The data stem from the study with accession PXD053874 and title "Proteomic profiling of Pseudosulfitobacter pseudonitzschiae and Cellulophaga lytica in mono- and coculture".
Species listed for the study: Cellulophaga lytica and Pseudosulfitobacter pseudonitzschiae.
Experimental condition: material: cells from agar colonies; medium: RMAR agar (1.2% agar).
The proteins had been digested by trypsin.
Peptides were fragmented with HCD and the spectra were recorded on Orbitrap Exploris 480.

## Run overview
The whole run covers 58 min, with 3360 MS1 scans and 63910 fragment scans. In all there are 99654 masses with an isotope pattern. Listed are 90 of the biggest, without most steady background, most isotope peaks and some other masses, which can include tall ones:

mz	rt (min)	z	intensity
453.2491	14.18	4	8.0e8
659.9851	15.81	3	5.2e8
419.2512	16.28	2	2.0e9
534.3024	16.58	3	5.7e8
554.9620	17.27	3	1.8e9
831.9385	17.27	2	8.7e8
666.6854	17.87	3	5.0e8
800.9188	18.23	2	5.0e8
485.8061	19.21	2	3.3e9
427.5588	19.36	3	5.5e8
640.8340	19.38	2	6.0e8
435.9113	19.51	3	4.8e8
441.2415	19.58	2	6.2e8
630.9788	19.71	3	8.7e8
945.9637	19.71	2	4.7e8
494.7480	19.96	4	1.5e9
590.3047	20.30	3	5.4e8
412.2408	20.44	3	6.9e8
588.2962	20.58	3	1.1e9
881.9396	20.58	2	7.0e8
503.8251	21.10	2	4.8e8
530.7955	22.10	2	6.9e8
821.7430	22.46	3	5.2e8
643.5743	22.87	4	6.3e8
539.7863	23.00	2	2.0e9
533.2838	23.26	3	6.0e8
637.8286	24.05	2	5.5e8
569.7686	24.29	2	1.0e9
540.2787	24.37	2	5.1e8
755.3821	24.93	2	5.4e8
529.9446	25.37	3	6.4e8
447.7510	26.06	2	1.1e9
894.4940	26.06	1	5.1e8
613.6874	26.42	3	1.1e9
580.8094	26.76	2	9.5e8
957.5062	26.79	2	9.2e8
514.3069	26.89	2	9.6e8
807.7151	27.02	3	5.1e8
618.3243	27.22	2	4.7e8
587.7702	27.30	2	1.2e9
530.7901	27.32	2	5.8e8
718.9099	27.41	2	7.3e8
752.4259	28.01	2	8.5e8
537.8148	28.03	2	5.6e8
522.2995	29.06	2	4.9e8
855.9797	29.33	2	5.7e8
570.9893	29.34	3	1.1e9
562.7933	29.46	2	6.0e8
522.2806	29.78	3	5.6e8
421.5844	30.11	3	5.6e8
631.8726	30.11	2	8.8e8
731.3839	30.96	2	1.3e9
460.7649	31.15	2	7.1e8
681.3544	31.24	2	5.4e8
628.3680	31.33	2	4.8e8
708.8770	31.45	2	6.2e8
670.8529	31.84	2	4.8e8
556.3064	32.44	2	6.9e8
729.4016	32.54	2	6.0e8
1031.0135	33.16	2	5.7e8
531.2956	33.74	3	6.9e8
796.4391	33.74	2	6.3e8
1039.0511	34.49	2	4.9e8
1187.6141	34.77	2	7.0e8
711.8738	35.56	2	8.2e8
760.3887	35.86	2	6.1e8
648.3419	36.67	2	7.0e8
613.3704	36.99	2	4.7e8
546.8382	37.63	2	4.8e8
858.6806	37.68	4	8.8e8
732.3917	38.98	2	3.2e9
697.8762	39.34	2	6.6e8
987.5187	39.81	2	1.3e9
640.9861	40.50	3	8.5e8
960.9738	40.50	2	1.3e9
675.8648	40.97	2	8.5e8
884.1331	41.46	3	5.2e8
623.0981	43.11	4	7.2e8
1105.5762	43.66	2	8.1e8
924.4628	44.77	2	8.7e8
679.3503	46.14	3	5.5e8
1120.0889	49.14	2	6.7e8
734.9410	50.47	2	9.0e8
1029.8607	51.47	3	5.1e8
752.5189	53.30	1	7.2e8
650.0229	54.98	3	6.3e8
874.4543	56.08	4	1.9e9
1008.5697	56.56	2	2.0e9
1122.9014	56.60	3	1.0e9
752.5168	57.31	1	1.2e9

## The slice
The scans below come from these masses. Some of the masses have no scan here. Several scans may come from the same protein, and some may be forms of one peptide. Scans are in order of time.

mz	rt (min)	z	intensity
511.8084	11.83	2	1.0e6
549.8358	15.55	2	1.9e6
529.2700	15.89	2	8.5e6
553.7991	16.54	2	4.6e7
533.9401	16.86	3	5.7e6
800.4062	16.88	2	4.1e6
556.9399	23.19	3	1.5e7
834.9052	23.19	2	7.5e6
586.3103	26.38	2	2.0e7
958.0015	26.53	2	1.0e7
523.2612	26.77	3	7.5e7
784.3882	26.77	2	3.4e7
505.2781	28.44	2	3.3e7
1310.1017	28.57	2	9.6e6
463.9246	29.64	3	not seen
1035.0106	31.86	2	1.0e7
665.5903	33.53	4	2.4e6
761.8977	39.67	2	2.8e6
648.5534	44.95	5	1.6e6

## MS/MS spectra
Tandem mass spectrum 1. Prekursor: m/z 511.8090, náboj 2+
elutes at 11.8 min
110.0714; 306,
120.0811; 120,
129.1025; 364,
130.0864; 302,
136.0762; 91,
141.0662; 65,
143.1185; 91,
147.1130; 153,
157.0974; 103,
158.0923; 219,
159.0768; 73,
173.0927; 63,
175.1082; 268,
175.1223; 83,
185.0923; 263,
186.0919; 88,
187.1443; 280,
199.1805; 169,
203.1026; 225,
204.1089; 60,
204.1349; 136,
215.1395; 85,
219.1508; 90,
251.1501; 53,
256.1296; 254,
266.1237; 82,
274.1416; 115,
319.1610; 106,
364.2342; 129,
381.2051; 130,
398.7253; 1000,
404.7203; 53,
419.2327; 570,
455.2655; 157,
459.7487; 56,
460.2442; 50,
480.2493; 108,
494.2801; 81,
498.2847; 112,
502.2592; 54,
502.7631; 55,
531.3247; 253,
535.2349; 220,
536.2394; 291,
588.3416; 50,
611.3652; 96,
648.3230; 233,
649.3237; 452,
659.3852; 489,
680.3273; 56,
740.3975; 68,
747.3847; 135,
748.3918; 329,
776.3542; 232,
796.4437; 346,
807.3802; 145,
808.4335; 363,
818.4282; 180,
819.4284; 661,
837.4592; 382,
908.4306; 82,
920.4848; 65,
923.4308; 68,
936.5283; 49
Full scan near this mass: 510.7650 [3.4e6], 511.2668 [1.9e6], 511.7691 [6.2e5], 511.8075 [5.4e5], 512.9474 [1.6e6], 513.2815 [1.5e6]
Interpretation: LIHQSGIVR (0.80)
From: CMP/dCMP deaminase zinc-binding protein (Celly_1597, F0RA77), if the peptide is right
Fragment annotation:
110.0714	imm. H
158.0923	y1-NH3
175.1223	y1
199.1805	a2
364.2342	b3
398.7253	y7 2+
455.2655	y8 2+
531.3247	y5
659.3852	y6
796.4437	y7
Further peaks fit a co-eluting peptide: TTAVLSEDGK (2+, m/z 510.76): y1 147.1130, b2 203.1026, y2 204.1349, b3 274.1416, y3 319.1610, y5 535.2349, y6 648.3230, y7 747.3847, y8 818.4282

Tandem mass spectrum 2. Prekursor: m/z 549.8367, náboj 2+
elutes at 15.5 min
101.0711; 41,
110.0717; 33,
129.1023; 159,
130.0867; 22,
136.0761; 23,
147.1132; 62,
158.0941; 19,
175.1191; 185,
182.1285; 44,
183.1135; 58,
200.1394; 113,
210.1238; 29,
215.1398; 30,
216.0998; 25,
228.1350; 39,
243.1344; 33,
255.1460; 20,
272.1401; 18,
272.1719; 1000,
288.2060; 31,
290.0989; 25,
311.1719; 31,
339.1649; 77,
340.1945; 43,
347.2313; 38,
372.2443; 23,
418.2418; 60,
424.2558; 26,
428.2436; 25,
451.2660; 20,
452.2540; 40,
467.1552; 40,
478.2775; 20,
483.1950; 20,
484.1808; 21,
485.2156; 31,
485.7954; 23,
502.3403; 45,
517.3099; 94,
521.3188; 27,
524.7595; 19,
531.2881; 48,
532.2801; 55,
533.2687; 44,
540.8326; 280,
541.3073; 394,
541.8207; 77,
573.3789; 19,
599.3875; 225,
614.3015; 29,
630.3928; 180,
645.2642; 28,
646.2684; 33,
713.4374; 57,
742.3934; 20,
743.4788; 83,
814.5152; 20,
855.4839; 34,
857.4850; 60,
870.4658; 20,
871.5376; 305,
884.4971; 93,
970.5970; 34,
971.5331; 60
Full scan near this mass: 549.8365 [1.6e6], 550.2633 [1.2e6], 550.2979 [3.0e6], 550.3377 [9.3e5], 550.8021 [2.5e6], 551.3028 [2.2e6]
Interpretation: QVGAIIVKDR (0.99)
From: CMP/dCMP deaminase zinc-binding protein (Celly_1597, F0RA77)
Fragment annotation:
101.0711	a1
158.0941	y1-NH3
175.1191	y1
200.1394	a2
210.1238	b2-H2O
228.1350	b2
339.1649	b4-NH3
372.2443	y6 2+
418.2418	y3
451.2660	b5-H2O
452.2540	b5-NH3
517.3099	y4
540.8326	p-H2O 2+
630.3928	y5
743.4788	y6
814.5152	y7
871.5376	y8
970.5970	y9

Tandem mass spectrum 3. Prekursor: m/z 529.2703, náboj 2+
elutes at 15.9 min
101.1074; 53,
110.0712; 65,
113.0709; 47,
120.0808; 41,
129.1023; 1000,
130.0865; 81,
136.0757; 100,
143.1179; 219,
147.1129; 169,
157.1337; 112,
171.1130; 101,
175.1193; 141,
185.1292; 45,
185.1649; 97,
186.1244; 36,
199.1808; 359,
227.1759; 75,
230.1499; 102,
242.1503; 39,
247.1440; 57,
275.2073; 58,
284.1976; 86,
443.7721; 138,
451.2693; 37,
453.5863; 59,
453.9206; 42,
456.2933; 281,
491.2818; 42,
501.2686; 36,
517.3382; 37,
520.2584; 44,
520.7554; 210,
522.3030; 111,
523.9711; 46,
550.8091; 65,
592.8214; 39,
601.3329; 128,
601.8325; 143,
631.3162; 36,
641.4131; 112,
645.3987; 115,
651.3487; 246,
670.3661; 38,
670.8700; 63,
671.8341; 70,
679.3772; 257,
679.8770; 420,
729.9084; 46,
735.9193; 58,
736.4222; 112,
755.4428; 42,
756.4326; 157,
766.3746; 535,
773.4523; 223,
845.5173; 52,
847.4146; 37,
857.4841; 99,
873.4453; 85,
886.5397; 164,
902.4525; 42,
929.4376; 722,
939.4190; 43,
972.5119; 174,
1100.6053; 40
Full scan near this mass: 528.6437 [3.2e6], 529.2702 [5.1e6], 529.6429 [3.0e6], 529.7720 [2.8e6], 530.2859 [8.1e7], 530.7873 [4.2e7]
Interpretation: KYDEAYLR (0.99)
From: CMP/dCMP deaminase zinc-binding protein (Celly_1597, F0RA77)
Fragment annotation:
101.1074	a1
136.0757	imm. Y
175.1193	y1
451.2693	y3
520.7554	p-NH3 2+
522.3030	y4
651.3487	y5
766.3746	y6
929.4376	y7
Further peaks fit a co-eluting peptide: IIGVTKDTDGKPALR (3+, m/z 528.64): b2 227.1759, b3 284.1976, y4 456.2933, y6 641.4131, y7 756.4326, y8 857.4841, y9 972.5119, y10 1100.6053

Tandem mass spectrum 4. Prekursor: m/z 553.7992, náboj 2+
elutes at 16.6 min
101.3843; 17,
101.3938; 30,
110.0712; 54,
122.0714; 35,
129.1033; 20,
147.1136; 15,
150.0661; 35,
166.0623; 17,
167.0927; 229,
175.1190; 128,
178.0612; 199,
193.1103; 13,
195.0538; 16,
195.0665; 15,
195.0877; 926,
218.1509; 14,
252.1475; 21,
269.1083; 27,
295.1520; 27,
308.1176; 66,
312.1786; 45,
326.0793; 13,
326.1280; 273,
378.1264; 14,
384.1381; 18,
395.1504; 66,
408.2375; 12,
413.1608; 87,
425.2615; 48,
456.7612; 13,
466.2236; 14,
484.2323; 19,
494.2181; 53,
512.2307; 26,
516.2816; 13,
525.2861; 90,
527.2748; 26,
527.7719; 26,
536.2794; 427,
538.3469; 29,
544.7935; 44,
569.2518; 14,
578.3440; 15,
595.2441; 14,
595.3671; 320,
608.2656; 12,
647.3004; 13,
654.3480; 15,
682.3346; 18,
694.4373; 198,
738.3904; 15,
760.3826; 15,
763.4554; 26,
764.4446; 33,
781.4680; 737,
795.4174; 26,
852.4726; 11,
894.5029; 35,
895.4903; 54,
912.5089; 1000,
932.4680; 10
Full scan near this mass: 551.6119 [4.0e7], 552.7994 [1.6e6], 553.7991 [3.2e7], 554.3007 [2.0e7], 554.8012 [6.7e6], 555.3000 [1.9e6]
Interpretation: GHMSVGLLHR (0.99)
From: Putative membrane protein (Celly_0514, F0RA20)
Fragment annotation:
110.0712	imm. H
167.0927	a2
175.1190	y1
195.0877	b2
269.1083	int. HM
295.1520	y2-NH3
308.1176	b3-H2O
312.1786	y2
326.1280	b3
395.1504	b4-H2O
408.2375	y3-NH3
413.1608	b4
425.2615	y3
456.7612	y8 2+
484.2323	a5
494.2181	b5-H2O
512.2307	b5
516.2816	y9-H2O 2+
525.2861	y9 2+
538.3469	y4
544.7935	p-H2O 2+
569.2518	b6
578.3440	y5-NH3
595.3671	y5
682.3346	b7
694.4373	y6
763.4554	y7-H2O
764.4446	y7-NH3
781.4680	y7
795.4174	b8
894.5029	y8-H2O
895.4903	y8-NH3
912.5089	y8

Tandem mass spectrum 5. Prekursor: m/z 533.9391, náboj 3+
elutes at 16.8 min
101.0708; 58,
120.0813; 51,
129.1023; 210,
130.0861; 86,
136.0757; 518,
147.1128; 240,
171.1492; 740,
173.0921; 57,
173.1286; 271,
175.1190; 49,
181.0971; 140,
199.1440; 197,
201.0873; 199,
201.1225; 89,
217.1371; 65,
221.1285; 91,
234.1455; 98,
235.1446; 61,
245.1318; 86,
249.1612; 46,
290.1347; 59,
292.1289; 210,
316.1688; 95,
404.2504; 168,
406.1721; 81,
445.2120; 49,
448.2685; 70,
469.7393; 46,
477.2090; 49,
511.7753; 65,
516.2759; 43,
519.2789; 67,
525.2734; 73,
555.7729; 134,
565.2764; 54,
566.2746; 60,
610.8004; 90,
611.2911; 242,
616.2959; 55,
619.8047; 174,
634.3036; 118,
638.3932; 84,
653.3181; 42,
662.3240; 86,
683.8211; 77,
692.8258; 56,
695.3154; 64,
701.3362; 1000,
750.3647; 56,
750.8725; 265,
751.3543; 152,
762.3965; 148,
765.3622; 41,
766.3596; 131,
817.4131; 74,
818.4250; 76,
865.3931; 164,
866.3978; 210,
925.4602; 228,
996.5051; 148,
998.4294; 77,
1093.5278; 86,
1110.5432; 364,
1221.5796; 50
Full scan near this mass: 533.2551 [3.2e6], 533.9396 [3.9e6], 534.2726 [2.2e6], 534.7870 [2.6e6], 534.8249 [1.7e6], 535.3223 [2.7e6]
Interpretation: VVYQNAYKDDSGLK (0.99)
From: CMP/dCMP deaminase zinc-binding protein (Celly_1597, F0RA77)
Fragment annotation:
101.0708	imm. Q
129.1023	y1-H2O
130.0861	y1-NH3
136.0757	imm. Y
147.1128	y1
171.1492	a2
199.1440	b2
292.1289	int. YQ
404.2504	y4
406.1721	int. YQN
477.2090	int. YQNA
519.2789	y5
555.7729	y10 2+
610.8004	y11-H2O 2+
611.2911	y11-NH3 2+
616.2959	y6-H2O
619.8047	y11 2+
634.3036	y6
692.8258	y12-NH3 2+
701.3362	y12 2+
750.8725	y13 2+
762.3965	y7
925.4602	y8
996.5051	y9
1110.5432	y10
1221.5796	y11-NH3

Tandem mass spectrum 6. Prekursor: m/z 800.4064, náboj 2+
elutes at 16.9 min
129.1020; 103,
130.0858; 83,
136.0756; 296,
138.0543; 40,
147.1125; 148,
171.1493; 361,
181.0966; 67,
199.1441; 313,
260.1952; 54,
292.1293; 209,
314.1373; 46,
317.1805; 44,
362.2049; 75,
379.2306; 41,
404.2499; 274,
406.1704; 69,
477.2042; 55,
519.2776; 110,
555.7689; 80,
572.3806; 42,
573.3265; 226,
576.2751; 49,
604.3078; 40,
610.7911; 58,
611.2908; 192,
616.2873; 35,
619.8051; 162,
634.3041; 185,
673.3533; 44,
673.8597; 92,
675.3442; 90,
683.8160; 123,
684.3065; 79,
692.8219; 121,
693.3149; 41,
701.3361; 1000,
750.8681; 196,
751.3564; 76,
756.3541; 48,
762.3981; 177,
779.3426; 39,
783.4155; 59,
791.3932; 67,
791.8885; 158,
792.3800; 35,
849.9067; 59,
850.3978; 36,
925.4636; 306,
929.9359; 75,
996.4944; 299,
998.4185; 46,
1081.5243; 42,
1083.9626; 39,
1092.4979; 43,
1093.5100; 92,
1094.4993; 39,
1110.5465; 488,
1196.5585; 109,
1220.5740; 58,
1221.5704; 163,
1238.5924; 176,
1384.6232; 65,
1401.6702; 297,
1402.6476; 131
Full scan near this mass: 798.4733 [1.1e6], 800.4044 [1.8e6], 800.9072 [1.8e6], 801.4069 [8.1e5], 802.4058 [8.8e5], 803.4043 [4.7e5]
Same neutral mass as scan 5, at another charge and at about the same time. Recurring here: scan 5's y7, y8, y9, y10, y10 2+, y11 2+, y12 2+ and y13 2+.
Interpretation: VVYQNAYKDDSGLK (0.99)
From: CMP/dCMP deaminase zinc-binding protein (Celly_1597, F0RA77)
Fragment annotation:
129.1020	y1-H2O
130.0858	y1-NH3
136.0756	imm. Y
147.1125	y1
171.1493	a2
199.1441	b2
260.1952	y2
292.1293	int. YQ
362.2049	b3
404.2499	y4
406.1704	int. YQN
519.2776	y5
555.7689	y10 2+
604.3078	b5
610.7911	y11-H2O 2+
611.2908	y11-NH3 2+
616.2873	y6-H2O
619.8051	y11 2+
634.3041	y6
675.3442	b6
692.8219	y12-NH3 2+
701.3361	y12 2+
750.8681	y13 2+
762.3981	y7
791.3932	p-H2O 2+
791.8885	p-NH3 2+
925.4636	y8
996.4944	y9
1081.5243	b9
1093.5100	y10-NH3
1110.5465	y10
1196.5585	b10
1220.5740	y11-H2O
1221.5704	y11-NH3
1238.5924	y11
1384.6232	y12-NH3
1401.6702	y12

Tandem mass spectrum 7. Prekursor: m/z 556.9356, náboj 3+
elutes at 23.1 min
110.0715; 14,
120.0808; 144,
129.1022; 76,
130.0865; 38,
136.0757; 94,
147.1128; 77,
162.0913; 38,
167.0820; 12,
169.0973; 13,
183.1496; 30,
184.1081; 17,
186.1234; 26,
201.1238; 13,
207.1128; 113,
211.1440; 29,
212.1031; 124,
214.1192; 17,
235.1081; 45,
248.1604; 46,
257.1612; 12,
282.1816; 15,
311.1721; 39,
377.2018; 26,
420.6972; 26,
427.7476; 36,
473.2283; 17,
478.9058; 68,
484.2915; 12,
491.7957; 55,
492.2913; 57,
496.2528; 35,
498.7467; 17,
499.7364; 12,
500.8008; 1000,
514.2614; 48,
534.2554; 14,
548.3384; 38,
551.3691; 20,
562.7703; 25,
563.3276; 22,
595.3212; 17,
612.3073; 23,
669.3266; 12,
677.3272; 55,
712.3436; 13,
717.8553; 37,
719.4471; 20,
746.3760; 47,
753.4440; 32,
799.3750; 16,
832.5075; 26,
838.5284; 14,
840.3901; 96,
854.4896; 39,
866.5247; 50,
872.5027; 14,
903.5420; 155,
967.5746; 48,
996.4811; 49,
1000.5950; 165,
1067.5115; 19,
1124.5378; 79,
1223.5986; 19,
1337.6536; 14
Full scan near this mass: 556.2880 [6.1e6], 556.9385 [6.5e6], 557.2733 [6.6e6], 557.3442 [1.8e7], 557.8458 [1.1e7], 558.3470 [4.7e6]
Interpretation: FSPNVGAGVYYHTEK (0.90)
From: Putative membrane protein (Celly_0514, F0RA20)
Fragment annotation:
110.0715	imm. H
120.0808	imm. F
129.1022	y1-H2O
130.0865	y1-NH3
136.0757	imm. Y
147.1128	y1
207.1128	a2
235.1081	b2
311.1721	int. PNV
377.2018	y3
420.6972	y6 2+
478.9058	y13 3+
496.2528	y4-H2O
498.7467	y8 2+
514.2614	y4
534.2554	y9 2+
562.7703	y10 2+
612.3073	y11 2+
669.3266	y12 2+
677.3272	y5
712.3436	b8-H2O
717.8553	y13 2+
840.3901	y6
996.4811	y8
1067.5115	y9
1124.5378	y10
1223.5986	y11
1337.6536	y12

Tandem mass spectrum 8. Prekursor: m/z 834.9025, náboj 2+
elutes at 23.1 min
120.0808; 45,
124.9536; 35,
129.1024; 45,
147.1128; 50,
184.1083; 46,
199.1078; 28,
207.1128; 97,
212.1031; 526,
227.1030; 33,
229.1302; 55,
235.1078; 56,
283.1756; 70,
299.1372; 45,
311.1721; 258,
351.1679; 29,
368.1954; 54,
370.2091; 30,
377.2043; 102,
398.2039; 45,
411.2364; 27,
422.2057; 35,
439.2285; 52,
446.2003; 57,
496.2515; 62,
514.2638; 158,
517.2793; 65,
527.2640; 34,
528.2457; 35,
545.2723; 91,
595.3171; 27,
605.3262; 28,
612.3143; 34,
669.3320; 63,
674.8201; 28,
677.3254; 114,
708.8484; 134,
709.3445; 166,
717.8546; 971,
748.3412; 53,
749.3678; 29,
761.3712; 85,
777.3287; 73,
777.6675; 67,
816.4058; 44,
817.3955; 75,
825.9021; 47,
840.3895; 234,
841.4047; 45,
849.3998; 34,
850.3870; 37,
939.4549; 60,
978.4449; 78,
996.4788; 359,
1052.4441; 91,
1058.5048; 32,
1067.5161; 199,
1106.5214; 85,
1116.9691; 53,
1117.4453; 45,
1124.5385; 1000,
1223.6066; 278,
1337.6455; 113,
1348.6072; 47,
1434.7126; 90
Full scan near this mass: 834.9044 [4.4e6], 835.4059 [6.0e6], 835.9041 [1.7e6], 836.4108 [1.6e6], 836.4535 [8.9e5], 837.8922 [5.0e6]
The same neutral mass as scan 7, in a different charge state and at about the same time. The peaks in common include scan 7's y6, y8, y9, y10, y11, y12, y12 2+ and y13 2+.
Interpretation: FSPNVGAGVYYHTEK (0.90)
From: Putative membrane protein (Celly_0514, F0RA20)
Fragment annotation:
120.0808	imm. F
129.1024	y1-H2O
147.1128	y1
184.1083	int. PN-CO
207.1128	a2
212.1031	int. PN
235.1078	b2
299.1372	int. SPN
311.1721	int. PNV
368.1954	int. PNVG
377.2043	y3
398.2039	int. SPNV
439.2285	int. PNVGA
446.2003	b4
496.2515	y4-H2O
514.2638	y4
517.2793	a5
527.2640	b5-H2O
528.2457	b5-NH3
545.2723	b5
669.3320	y12 2+
677.3254	y5
708.8484	y13-H2O 2+
709.3445	y13-NH3 2+
717.8546	y13 2+
761.3712	y14 2+
825.9021	p-H2O 2+
840.3895	y6
939.4549	y7
996.4788	y8
1067.5161	y9
1106.5214	y10-H2O
1124.5385	y10
1223.6066	y11
1337.6455	y12
1434.7126	y13

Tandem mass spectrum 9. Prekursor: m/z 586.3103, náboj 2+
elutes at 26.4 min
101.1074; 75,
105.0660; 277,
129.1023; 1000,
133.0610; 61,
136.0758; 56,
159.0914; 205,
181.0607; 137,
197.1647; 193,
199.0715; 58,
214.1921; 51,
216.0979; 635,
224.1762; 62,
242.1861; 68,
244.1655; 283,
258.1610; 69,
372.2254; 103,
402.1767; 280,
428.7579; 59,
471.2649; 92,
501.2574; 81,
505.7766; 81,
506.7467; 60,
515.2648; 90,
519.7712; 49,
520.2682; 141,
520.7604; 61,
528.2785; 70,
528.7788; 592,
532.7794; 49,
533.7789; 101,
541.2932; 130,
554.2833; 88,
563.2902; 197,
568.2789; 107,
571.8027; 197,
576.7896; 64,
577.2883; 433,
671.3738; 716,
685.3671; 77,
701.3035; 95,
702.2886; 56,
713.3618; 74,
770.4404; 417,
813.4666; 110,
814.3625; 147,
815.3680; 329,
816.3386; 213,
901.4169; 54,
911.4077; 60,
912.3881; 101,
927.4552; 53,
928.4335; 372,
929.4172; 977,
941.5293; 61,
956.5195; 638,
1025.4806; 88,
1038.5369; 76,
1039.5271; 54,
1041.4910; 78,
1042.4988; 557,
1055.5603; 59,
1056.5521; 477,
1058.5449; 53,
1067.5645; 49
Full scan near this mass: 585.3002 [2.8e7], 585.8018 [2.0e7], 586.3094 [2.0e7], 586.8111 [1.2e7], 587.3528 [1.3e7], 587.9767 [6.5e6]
Interpretation: SQWVGLEGAPK (0.99)
From: Putative membrane protein (Celly_0514, F0RA20)
Fragment annotation:
101.1074	imm. K
129.1023	y1-H2O
159.0914	imm. W
199.0715	b2-NH3
216.0979	b2
244.1655	y2
372.2254	y4
402.1767	b3
671.3738	y7
770.4404	y8
956.5195	y9

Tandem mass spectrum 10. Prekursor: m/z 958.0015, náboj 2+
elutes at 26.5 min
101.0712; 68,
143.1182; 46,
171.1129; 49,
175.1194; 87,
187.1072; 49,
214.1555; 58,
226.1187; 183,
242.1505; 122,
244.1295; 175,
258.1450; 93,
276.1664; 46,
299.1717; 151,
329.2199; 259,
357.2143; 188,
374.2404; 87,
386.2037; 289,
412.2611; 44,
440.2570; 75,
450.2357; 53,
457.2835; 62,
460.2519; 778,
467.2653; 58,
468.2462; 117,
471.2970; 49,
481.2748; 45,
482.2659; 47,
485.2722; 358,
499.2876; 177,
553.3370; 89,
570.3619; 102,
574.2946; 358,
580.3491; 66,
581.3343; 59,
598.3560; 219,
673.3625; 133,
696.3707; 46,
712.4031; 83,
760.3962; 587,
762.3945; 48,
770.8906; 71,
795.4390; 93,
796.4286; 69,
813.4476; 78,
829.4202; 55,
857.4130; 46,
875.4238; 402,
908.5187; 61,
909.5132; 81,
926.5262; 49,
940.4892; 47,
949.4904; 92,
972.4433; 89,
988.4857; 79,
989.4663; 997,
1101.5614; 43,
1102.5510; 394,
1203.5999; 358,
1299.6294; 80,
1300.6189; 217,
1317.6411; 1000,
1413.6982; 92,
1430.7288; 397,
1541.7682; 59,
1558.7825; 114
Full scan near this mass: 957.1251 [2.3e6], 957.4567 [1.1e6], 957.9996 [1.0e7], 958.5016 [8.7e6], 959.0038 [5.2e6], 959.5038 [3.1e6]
Interpretation: no confident match

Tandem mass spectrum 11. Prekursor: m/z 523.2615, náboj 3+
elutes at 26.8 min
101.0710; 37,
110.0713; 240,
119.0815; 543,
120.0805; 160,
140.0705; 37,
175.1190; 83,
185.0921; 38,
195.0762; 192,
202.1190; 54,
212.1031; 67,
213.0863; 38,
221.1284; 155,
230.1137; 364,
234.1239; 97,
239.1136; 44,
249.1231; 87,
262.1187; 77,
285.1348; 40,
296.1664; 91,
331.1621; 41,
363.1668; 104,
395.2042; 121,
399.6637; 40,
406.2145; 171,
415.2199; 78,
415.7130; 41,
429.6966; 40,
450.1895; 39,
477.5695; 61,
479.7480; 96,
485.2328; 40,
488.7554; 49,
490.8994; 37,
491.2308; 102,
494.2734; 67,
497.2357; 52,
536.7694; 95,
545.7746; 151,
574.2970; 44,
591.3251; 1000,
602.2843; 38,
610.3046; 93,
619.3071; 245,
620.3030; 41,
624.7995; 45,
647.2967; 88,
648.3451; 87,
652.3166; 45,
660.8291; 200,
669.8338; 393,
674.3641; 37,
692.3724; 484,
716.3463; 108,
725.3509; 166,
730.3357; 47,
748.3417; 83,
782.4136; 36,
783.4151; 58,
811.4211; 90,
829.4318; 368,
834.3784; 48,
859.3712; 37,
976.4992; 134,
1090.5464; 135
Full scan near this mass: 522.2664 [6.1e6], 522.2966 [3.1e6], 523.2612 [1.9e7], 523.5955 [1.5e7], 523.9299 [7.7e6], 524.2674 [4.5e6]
Interpretation: TQTFNFHTPVGYR (0.99)
From: Putative membrane protein (Celly_0514, F0RA20)
Fragment annotation:
101.0710	imm. Q
110.0713	imm. H
120.0805	imm. F
175.1190	y1
202.1190	a2
212.1031	b2-H2O
213.0863	b2-NH3
221.1284	int. TF-CO
230.1137	b2
234.1239	int. FN-CO
239.1136	int. HT
249.1231	int. TF
262.1187	int. FN
285.1348	int. FH
296.1664	y5 2+
331.1621	b3
363.1668	int. TFN
395.2042	y3
406.2145	y7-H2O 2+
415.2199	y7 2+
429.6966	b7-H2O 2+
479.7480	y8-H2O 2+
488.7554	y8 2+
494.2734	y4
536.7694	y9-H2O 2+
545.7746	y9 2+
574.2970	y5-NH3
591.3251	y5
610.3046	y10-H2O 2+
619.3071	y10 2+
660.8291	y11-H2O 2+
669.8338	y11 2+
674.3641	y6-H2O
692.3724	y6
725.3509	y12-NH3 2+
811.4211	y7-H2O
829.4318	y7
859.3712	b7-NH3
976.4992	y8
1090.5464	y9

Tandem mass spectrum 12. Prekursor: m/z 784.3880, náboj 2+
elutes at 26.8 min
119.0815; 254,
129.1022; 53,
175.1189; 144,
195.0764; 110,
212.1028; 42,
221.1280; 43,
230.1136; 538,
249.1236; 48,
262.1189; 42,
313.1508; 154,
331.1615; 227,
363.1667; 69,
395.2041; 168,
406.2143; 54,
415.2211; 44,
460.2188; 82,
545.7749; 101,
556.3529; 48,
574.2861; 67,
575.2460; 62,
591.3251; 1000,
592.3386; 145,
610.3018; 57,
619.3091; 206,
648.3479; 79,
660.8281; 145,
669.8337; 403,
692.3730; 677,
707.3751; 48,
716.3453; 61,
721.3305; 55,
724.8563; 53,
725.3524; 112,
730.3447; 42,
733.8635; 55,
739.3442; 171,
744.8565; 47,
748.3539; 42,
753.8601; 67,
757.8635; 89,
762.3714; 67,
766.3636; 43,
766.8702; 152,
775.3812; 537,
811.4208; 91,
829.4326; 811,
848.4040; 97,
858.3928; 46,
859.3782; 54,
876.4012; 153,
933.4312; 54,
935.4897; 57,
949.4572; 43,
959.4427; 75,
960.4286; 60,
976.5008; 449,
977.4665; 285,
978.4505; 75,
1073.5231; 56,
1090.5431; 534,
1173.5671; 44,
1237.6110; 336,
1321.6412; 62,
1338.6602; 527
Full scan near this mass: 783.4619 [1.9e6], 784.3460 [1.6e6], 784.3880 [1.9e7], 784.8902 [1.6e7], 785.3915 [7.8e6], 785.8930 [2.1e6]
The same neutral mass as scan 11, at another charge and at about the same time. The peaks in common include scan 11's y6, y7, y7 2+, y8, y9, y9 2+, y10 2+ and y11 2+.
Interpretation: TQTFNFHTPVGYR (0.99)
From: Putative membrane protein (Celly_0514, F0RA20)
Fragment annotation:
175.1189	y1
212.1028	b2-H2O
221.1280	int. TF-CO
230.1136	b2
249.1236	int. TF
262.1189	int. FN
313.1508	b3-H2O
331.1615	b3
363.1667	int. TFN
395.2041	y3
406.2143	y7-H2O 2+
415.2211	y7 2+
460.2188	b4-H2O
545.7749	y9 2+
575.2460	b5-NH3
591.3251	y5
610.3018	y10-H2O 2+
619.3091	y10 2+
660.8281	y11-H2O 2+
669.8337	y11 2+
692.3730	y6
721.3305	b6-H2O
724.8563	y12-H2O 2+
725.3524	y12-NH3 2+
733.8635	y12 2+
739.3442	b6
775.3812	p-H2O 2+
811.4208	y7-H2O
829.4326	y7
848.4040	a7
858.3928	b7-H2O
859.3782	b7-NH3
876.4012	b7
959.4427	b8-H2O
960.4286	b8-NH3
976.5008	y8
1073.5231	y9-NH3
1090.5431	y9
1173.5671	b10
1237.6110	y10
1321.6412	y11-NH3
1338.6602	y11

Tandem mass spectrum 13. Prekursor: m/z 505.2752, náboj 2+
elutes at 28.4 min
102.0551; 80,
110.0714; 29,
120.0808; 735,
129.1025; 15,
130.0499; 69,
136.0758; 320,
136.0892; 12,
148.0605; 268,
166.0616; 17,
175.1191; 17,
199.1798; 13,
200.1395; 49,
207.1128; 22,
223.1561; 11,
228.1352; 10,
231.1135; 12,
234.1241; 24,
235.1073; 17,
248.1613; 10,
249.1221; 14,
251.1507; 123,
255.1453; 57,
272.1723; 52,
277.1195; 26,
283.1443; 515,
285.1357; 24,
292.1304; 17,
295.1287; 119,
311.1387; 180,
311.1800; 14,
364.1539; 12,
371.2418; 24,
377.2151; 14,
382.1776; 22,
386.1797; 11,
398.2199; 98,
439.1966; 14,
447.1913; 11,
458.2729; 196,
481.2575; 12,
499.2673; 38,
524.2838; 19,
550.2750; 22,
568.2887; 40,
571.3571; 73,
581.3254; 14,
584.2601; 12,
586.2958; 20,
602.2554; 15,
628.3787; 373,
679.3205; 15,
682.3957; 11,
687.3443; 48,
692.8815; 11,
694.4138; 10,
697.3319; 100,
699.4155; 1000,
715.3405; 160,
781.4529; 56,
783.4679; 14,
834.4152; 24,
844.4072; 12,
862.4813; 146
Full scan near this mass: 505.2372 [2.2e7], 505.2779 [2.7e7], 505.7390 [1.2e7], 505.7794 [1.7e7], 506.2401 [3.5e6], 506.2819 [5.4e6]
Interpretation: FYAGLSVPR (0.90)
From: Putative membrane protein (Celly_0514, F0RA20)
Fragment annotation:
120.0808	imm. F
136.0758	imm. Y
175.1191	y1
207.1128	int. YA-CO
235.1073	int. YA
255.1453	y2-NH3
272.1723	y2
283.1443	a2
292.1304	int. YAG
311.1387	b2
371.2418	y3
382.1776	b3
439.1966	b4
458.2729	y4
571.3571	y5
628.3787	y6
682.3957	y7-NH3
699.4155	y7
862.4813	y8

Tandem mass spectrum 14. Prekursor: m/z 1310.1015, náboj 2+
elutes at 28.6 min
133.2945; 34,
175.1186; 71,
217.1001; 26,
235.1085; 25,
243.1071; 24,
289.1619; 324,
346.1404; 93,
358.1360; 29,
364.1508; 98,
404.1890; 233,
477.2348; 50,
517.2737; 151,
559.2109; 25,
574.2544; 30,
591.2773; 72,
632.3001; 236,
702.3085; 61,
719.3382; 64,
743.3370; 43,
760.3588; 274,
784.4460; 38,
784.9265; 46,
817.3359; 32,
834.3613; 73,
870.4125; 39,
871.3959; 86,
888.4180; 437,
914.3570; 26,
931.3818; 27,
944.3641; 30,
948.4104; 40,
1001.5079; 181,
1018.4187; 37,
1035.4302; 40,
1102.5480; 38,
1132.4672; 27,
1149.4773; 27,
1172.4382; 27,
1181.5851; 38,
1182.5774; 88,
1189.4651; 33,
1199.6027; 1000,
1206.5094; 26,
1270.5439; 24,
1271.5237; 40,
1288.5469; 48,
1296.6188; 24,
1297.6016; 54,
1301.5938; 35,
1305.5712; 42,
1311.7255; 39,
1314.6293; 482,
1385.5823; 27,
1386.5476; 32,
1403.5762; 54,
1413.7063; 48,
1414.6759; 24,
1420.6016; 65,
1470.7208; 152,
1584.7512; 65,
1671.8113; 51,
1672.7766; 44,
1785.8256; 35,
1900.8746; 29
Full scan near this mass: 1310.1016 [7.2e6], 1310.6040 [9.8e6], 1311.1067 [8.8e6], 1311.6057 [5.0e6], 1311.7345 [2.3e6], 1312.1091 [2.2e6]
Interpretation: FSELNQDNSNGVDPTLQQDIDNR (0.99)
From: Putative membrane protein (Celly_0514, F0RA20)
Fragment annotation:
175.1186	y1
217.1001	b2-H2O
235.1085	b2
243.1071	int. NQ
289.1619	y2
346.1404	b3-H2O
358.1360	int. NQD
364.1508	b3
404.1890	y3
477.2348	b4
517.2737	y4
574.2544	b5-NH3
591.2773	b5
632.3001	y5
702.3085	b6-NH3
719.3382	b6
743.3370	y6-NH3
760.3588	y6
817.3359	b7-NH3
834.3613	b7
870.4125	y7-H2O
871.3959	y7-NH3
888.4180	y7
931.3818	b8-NH3
948.4104	b8
1001.5079	y8
1018.4187	b9-NH3
1035.4302	b9
1102.5480	y9
1132.4672	b10-NH3
1149.4773	b10
1181.5851	y10-H2O
1182.5774	y10-NH3
1189.4651	b11-NH3
1199.6027	y10
1206.5094	b11
1288.5469	b12-NH3
1296.6188	y11-H2O
1297.6016	y11-NH3
1301.5938	p-NH3 2+
1305.5712	b12
1314.6293	y11
1403.5762	b13-NH3
1413.7063	y12
1420.6016	b13
1470.7208	y13
1584.7512	y14
1671.8113	y15
1785.8256	y16
1900.8746	y17

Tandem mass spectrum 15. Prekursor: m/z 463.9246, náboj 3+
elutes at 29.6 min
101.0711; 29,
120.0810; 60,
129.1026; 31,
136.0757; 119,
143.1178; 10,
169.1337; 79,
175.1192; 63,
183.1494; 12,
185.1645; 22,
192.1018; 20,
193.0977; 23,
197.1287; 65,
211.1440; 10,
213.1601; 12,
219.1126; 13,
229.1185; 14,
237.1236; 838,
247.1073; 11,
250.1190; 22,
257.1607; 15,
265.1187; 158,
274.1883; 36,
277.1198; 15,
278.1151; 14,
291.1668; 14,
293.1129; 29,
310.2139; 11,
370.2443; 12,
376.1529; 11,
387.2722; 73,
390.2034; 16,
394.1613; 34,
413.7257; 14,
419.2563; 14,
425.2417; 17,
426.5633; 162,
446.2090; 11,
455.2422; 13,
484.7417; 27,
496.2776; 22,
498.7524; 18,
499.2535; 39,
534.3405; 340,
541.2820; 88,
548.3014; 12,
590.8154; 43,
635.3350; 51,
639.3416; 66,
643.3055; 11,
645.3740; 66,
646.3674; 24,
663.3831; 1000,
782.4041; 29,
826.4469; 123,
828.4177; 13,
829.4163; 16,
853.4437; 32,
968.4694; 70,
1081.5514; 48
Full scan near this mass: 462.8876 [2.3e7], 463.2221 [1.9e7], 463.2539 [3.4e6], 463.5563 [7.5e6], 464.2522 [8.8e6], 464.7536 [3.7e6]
Interpretation: unassigned

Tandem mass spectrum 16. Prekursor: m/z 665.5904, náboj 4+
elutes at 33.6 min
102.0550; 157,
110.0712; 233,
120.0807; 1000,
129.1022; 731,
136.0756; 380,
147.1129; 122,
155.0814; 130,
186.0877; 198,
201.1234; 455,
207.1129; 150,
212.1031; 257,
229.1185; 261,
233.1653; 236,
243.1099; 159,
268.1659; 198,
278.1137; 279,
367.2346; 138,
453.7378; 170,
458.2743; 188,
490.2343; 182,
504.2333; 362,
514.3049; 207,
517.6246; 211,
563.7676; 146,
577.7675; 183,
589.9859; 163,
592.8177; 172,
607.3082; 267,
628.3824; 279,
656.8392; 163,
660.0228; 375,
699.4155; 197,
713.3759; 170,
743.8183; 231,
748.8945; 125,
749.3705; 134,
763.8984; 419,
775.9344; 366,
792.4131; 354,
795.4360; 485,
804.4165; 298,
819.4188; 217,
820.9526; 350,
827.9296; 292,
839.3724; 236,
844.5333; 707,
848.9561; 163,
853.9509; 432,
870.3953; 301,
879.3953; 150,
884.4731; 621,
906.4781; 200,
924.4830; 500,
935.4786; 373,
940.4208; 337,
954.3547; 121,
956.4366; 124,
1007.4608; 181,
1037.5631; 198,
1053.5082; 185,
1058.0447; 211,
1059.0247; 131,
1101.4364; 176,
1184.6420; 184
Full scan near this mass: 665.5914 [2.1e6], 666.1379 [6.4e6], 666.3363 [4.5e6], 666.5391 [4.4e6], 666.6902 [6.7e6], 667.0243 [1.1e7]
Against scan 13, this peptide measures about 1649.80 Da heavier. Recurring here: that scan's y4, y6 and y7.
Interpretation: FSPNVGAGVYYHTEKFYAGLSVPR (0.60)
From: Putative membrane protein (Celly_0514, F0RA20), if the peptide is right
Fragment annotation:
102.0550	imm. E
110.0712	imm. H
120.0807	imm. F
136.0756	imm. Y
207.1129	a2
458.2743	y4
628.3824	y6
699.4155	y7
1007.4608	b18-H2O 2+
1058.0447	y19 2+

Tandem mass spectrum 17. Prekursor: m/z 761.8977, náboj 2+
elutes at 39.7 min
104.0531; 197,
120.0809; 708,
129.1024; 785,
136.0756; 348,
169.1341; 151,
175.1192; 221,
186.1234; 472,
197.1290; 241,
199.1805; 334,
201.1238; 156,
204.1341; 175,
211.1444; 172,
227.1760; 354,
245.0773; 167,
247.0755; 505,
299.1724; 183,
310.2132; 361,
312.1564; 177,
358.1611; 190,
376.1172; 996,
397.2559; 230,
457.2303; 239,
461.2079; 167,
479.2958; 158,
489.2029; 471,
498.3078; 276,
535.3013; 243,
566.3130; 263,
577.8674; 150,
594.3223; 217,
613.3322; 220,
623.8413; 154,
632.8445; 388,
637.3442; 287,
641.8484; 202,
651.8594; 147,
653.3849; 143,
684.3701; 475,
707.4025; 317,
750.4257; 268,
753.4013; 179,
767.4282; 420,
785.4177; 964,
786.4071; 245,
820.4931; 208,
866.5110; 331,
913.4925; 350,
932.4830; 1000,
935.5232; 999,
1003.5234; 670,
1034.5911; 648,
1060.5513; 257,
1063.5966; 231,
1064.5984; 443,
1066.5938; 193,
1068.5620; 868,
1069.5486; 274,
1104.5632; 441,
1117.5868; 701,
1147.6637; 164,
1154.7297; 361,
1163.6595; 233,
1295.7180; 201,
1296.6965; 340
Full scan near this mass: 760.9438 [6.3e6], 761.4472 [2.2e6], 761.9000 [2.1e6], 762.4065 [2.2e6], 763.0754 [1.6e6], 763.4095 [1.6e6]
Interpretation: MDELVDILDFKGK (0.99)
From: NUDIX hydrolase (Celly_0305, F0RHN1)
Fragment annotation:
104.0531	imm. M
120.0809	imm. F
129.1024	y1-H2O
186.1234	y2-H2O
204.1341	y2
247.0755	b2
358.1611	int. DEL
376.1172	b3
457.2303	int. DELV
461.2079	a4
479.2958	y4
489.2029	b4
594.3223	y5
707.4025	y6
820.4931	y7
935.5232	y8
1034.5911	y9
1147.6637	y10

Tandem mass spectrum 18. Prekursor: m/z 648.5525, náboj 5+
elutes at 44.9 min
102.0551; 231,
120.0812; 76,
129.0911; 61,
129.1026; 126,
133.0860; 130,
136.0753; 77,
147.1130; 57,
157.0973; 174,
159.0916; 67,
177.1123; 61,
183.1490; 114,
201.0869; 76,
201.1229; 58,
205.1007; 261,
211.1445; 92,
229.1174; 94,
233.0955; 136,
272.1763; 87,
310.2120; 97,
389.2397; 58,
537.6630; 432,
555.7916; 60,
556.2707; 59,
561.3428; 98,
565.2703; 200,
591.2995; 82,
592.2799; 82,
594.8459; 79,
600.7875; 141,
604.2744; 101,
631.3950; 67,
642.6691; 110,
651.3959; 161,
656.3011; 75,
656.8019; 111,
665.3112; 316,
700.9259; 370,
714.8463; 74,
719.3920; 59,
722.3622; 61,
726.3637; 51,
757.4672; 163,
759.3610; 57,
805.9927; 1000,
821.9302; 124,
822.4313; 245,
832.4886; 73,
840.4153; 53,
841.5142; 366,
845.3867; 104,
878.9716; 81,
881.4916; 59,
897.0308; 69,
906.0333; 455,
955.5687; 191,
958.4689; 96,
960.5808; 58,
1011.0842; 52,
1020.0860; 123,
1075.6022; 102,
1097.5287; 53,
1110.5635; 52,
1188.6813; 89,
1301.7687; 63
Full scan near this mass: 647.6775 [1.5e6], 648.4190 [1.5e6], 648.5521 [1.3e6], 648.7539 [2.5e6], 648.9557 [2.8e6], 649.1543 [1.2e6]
Interpretation: no peptide assigned

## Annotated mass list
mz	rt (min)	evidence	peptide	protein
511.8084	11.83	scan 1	LIHQSGIVR (uncertain)	CMP/dCMP deaminase zinc-binding protein (F0RA77), if the peptide is right
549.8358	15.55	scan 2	QVGAIIVKDR	CMP/dCMP deaminase zinc-binding protein (F0RA77)
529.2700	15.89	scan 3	KYDEAYLR	CMP/dCMP deaminase zinc-binding protein (F0RA77)
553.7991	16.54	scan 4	GHMSVGLLHR	Putative membrane protein (F0RA20)
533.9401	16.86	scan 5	VVYQNAYKDDSGLK	CMP/dCMP deaminase zinc-binding protein (F0RA77)
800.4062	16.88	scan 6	VVYQNAYKDDSGLK	CMP/dCMP deaminase zinc-binding protein (F0RA77)
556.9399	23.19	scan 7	FSPNVGAGVYYHTEK	Putative membrane protein (F0RA20)
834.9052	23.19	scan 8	FSPNVGAGVYYHTEK	Putative membrane protein (F0RA20)
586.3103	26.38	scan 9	SQWVGLEGAPK	Putative membrane protein (F0RA20)
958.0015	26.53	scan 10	unassigned	-
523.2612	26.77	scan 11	TQTFNFHTPVGYR	Putative membrane protein (F0RA20)
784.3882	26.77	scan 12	TQTFNFHTPVGYR	Putative membrane protein (F0RA20)
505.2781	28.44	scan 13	FYAGLSVPR	Putative membrane protein (F0RA20)
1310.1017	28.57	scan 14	FSELNQDNSNGVDPTLQQDIDNR	Putative membrane protein (F0RA20)
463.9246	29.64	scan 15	unassigned	-
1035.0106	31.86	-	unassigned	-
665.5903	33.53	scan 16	FSPNVGAGVYYHTEKFYAGLSVPR (uncertain)	Putative membrane protein (F0RA20), if the peptide is right
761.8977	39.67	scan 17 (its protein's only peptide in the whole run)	MDELVDILDFKGK	NUDIX hydrolase (F0RHN1) (rests on one peptide)
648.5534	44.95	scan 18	unassigned	-

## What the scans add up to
- Scans 2, 3, 5 and 6: 3 peptides of CMP/dCMP deaminase zinc-binding protein (Celly_1597, F0RA77). These scans cover residues 14-21, 36-45 and 119-132 of its 146 residues. Scan 1 may belong here too.
- Scans 4, 7, 8, 9, 11, 12, 13 and 14: 6 peptides of Putative membrane protein (Celly_0514, F0RA20). These scans cover residues 52-85 and 137-183 of its 317 residues. Scan 16 may belong here too.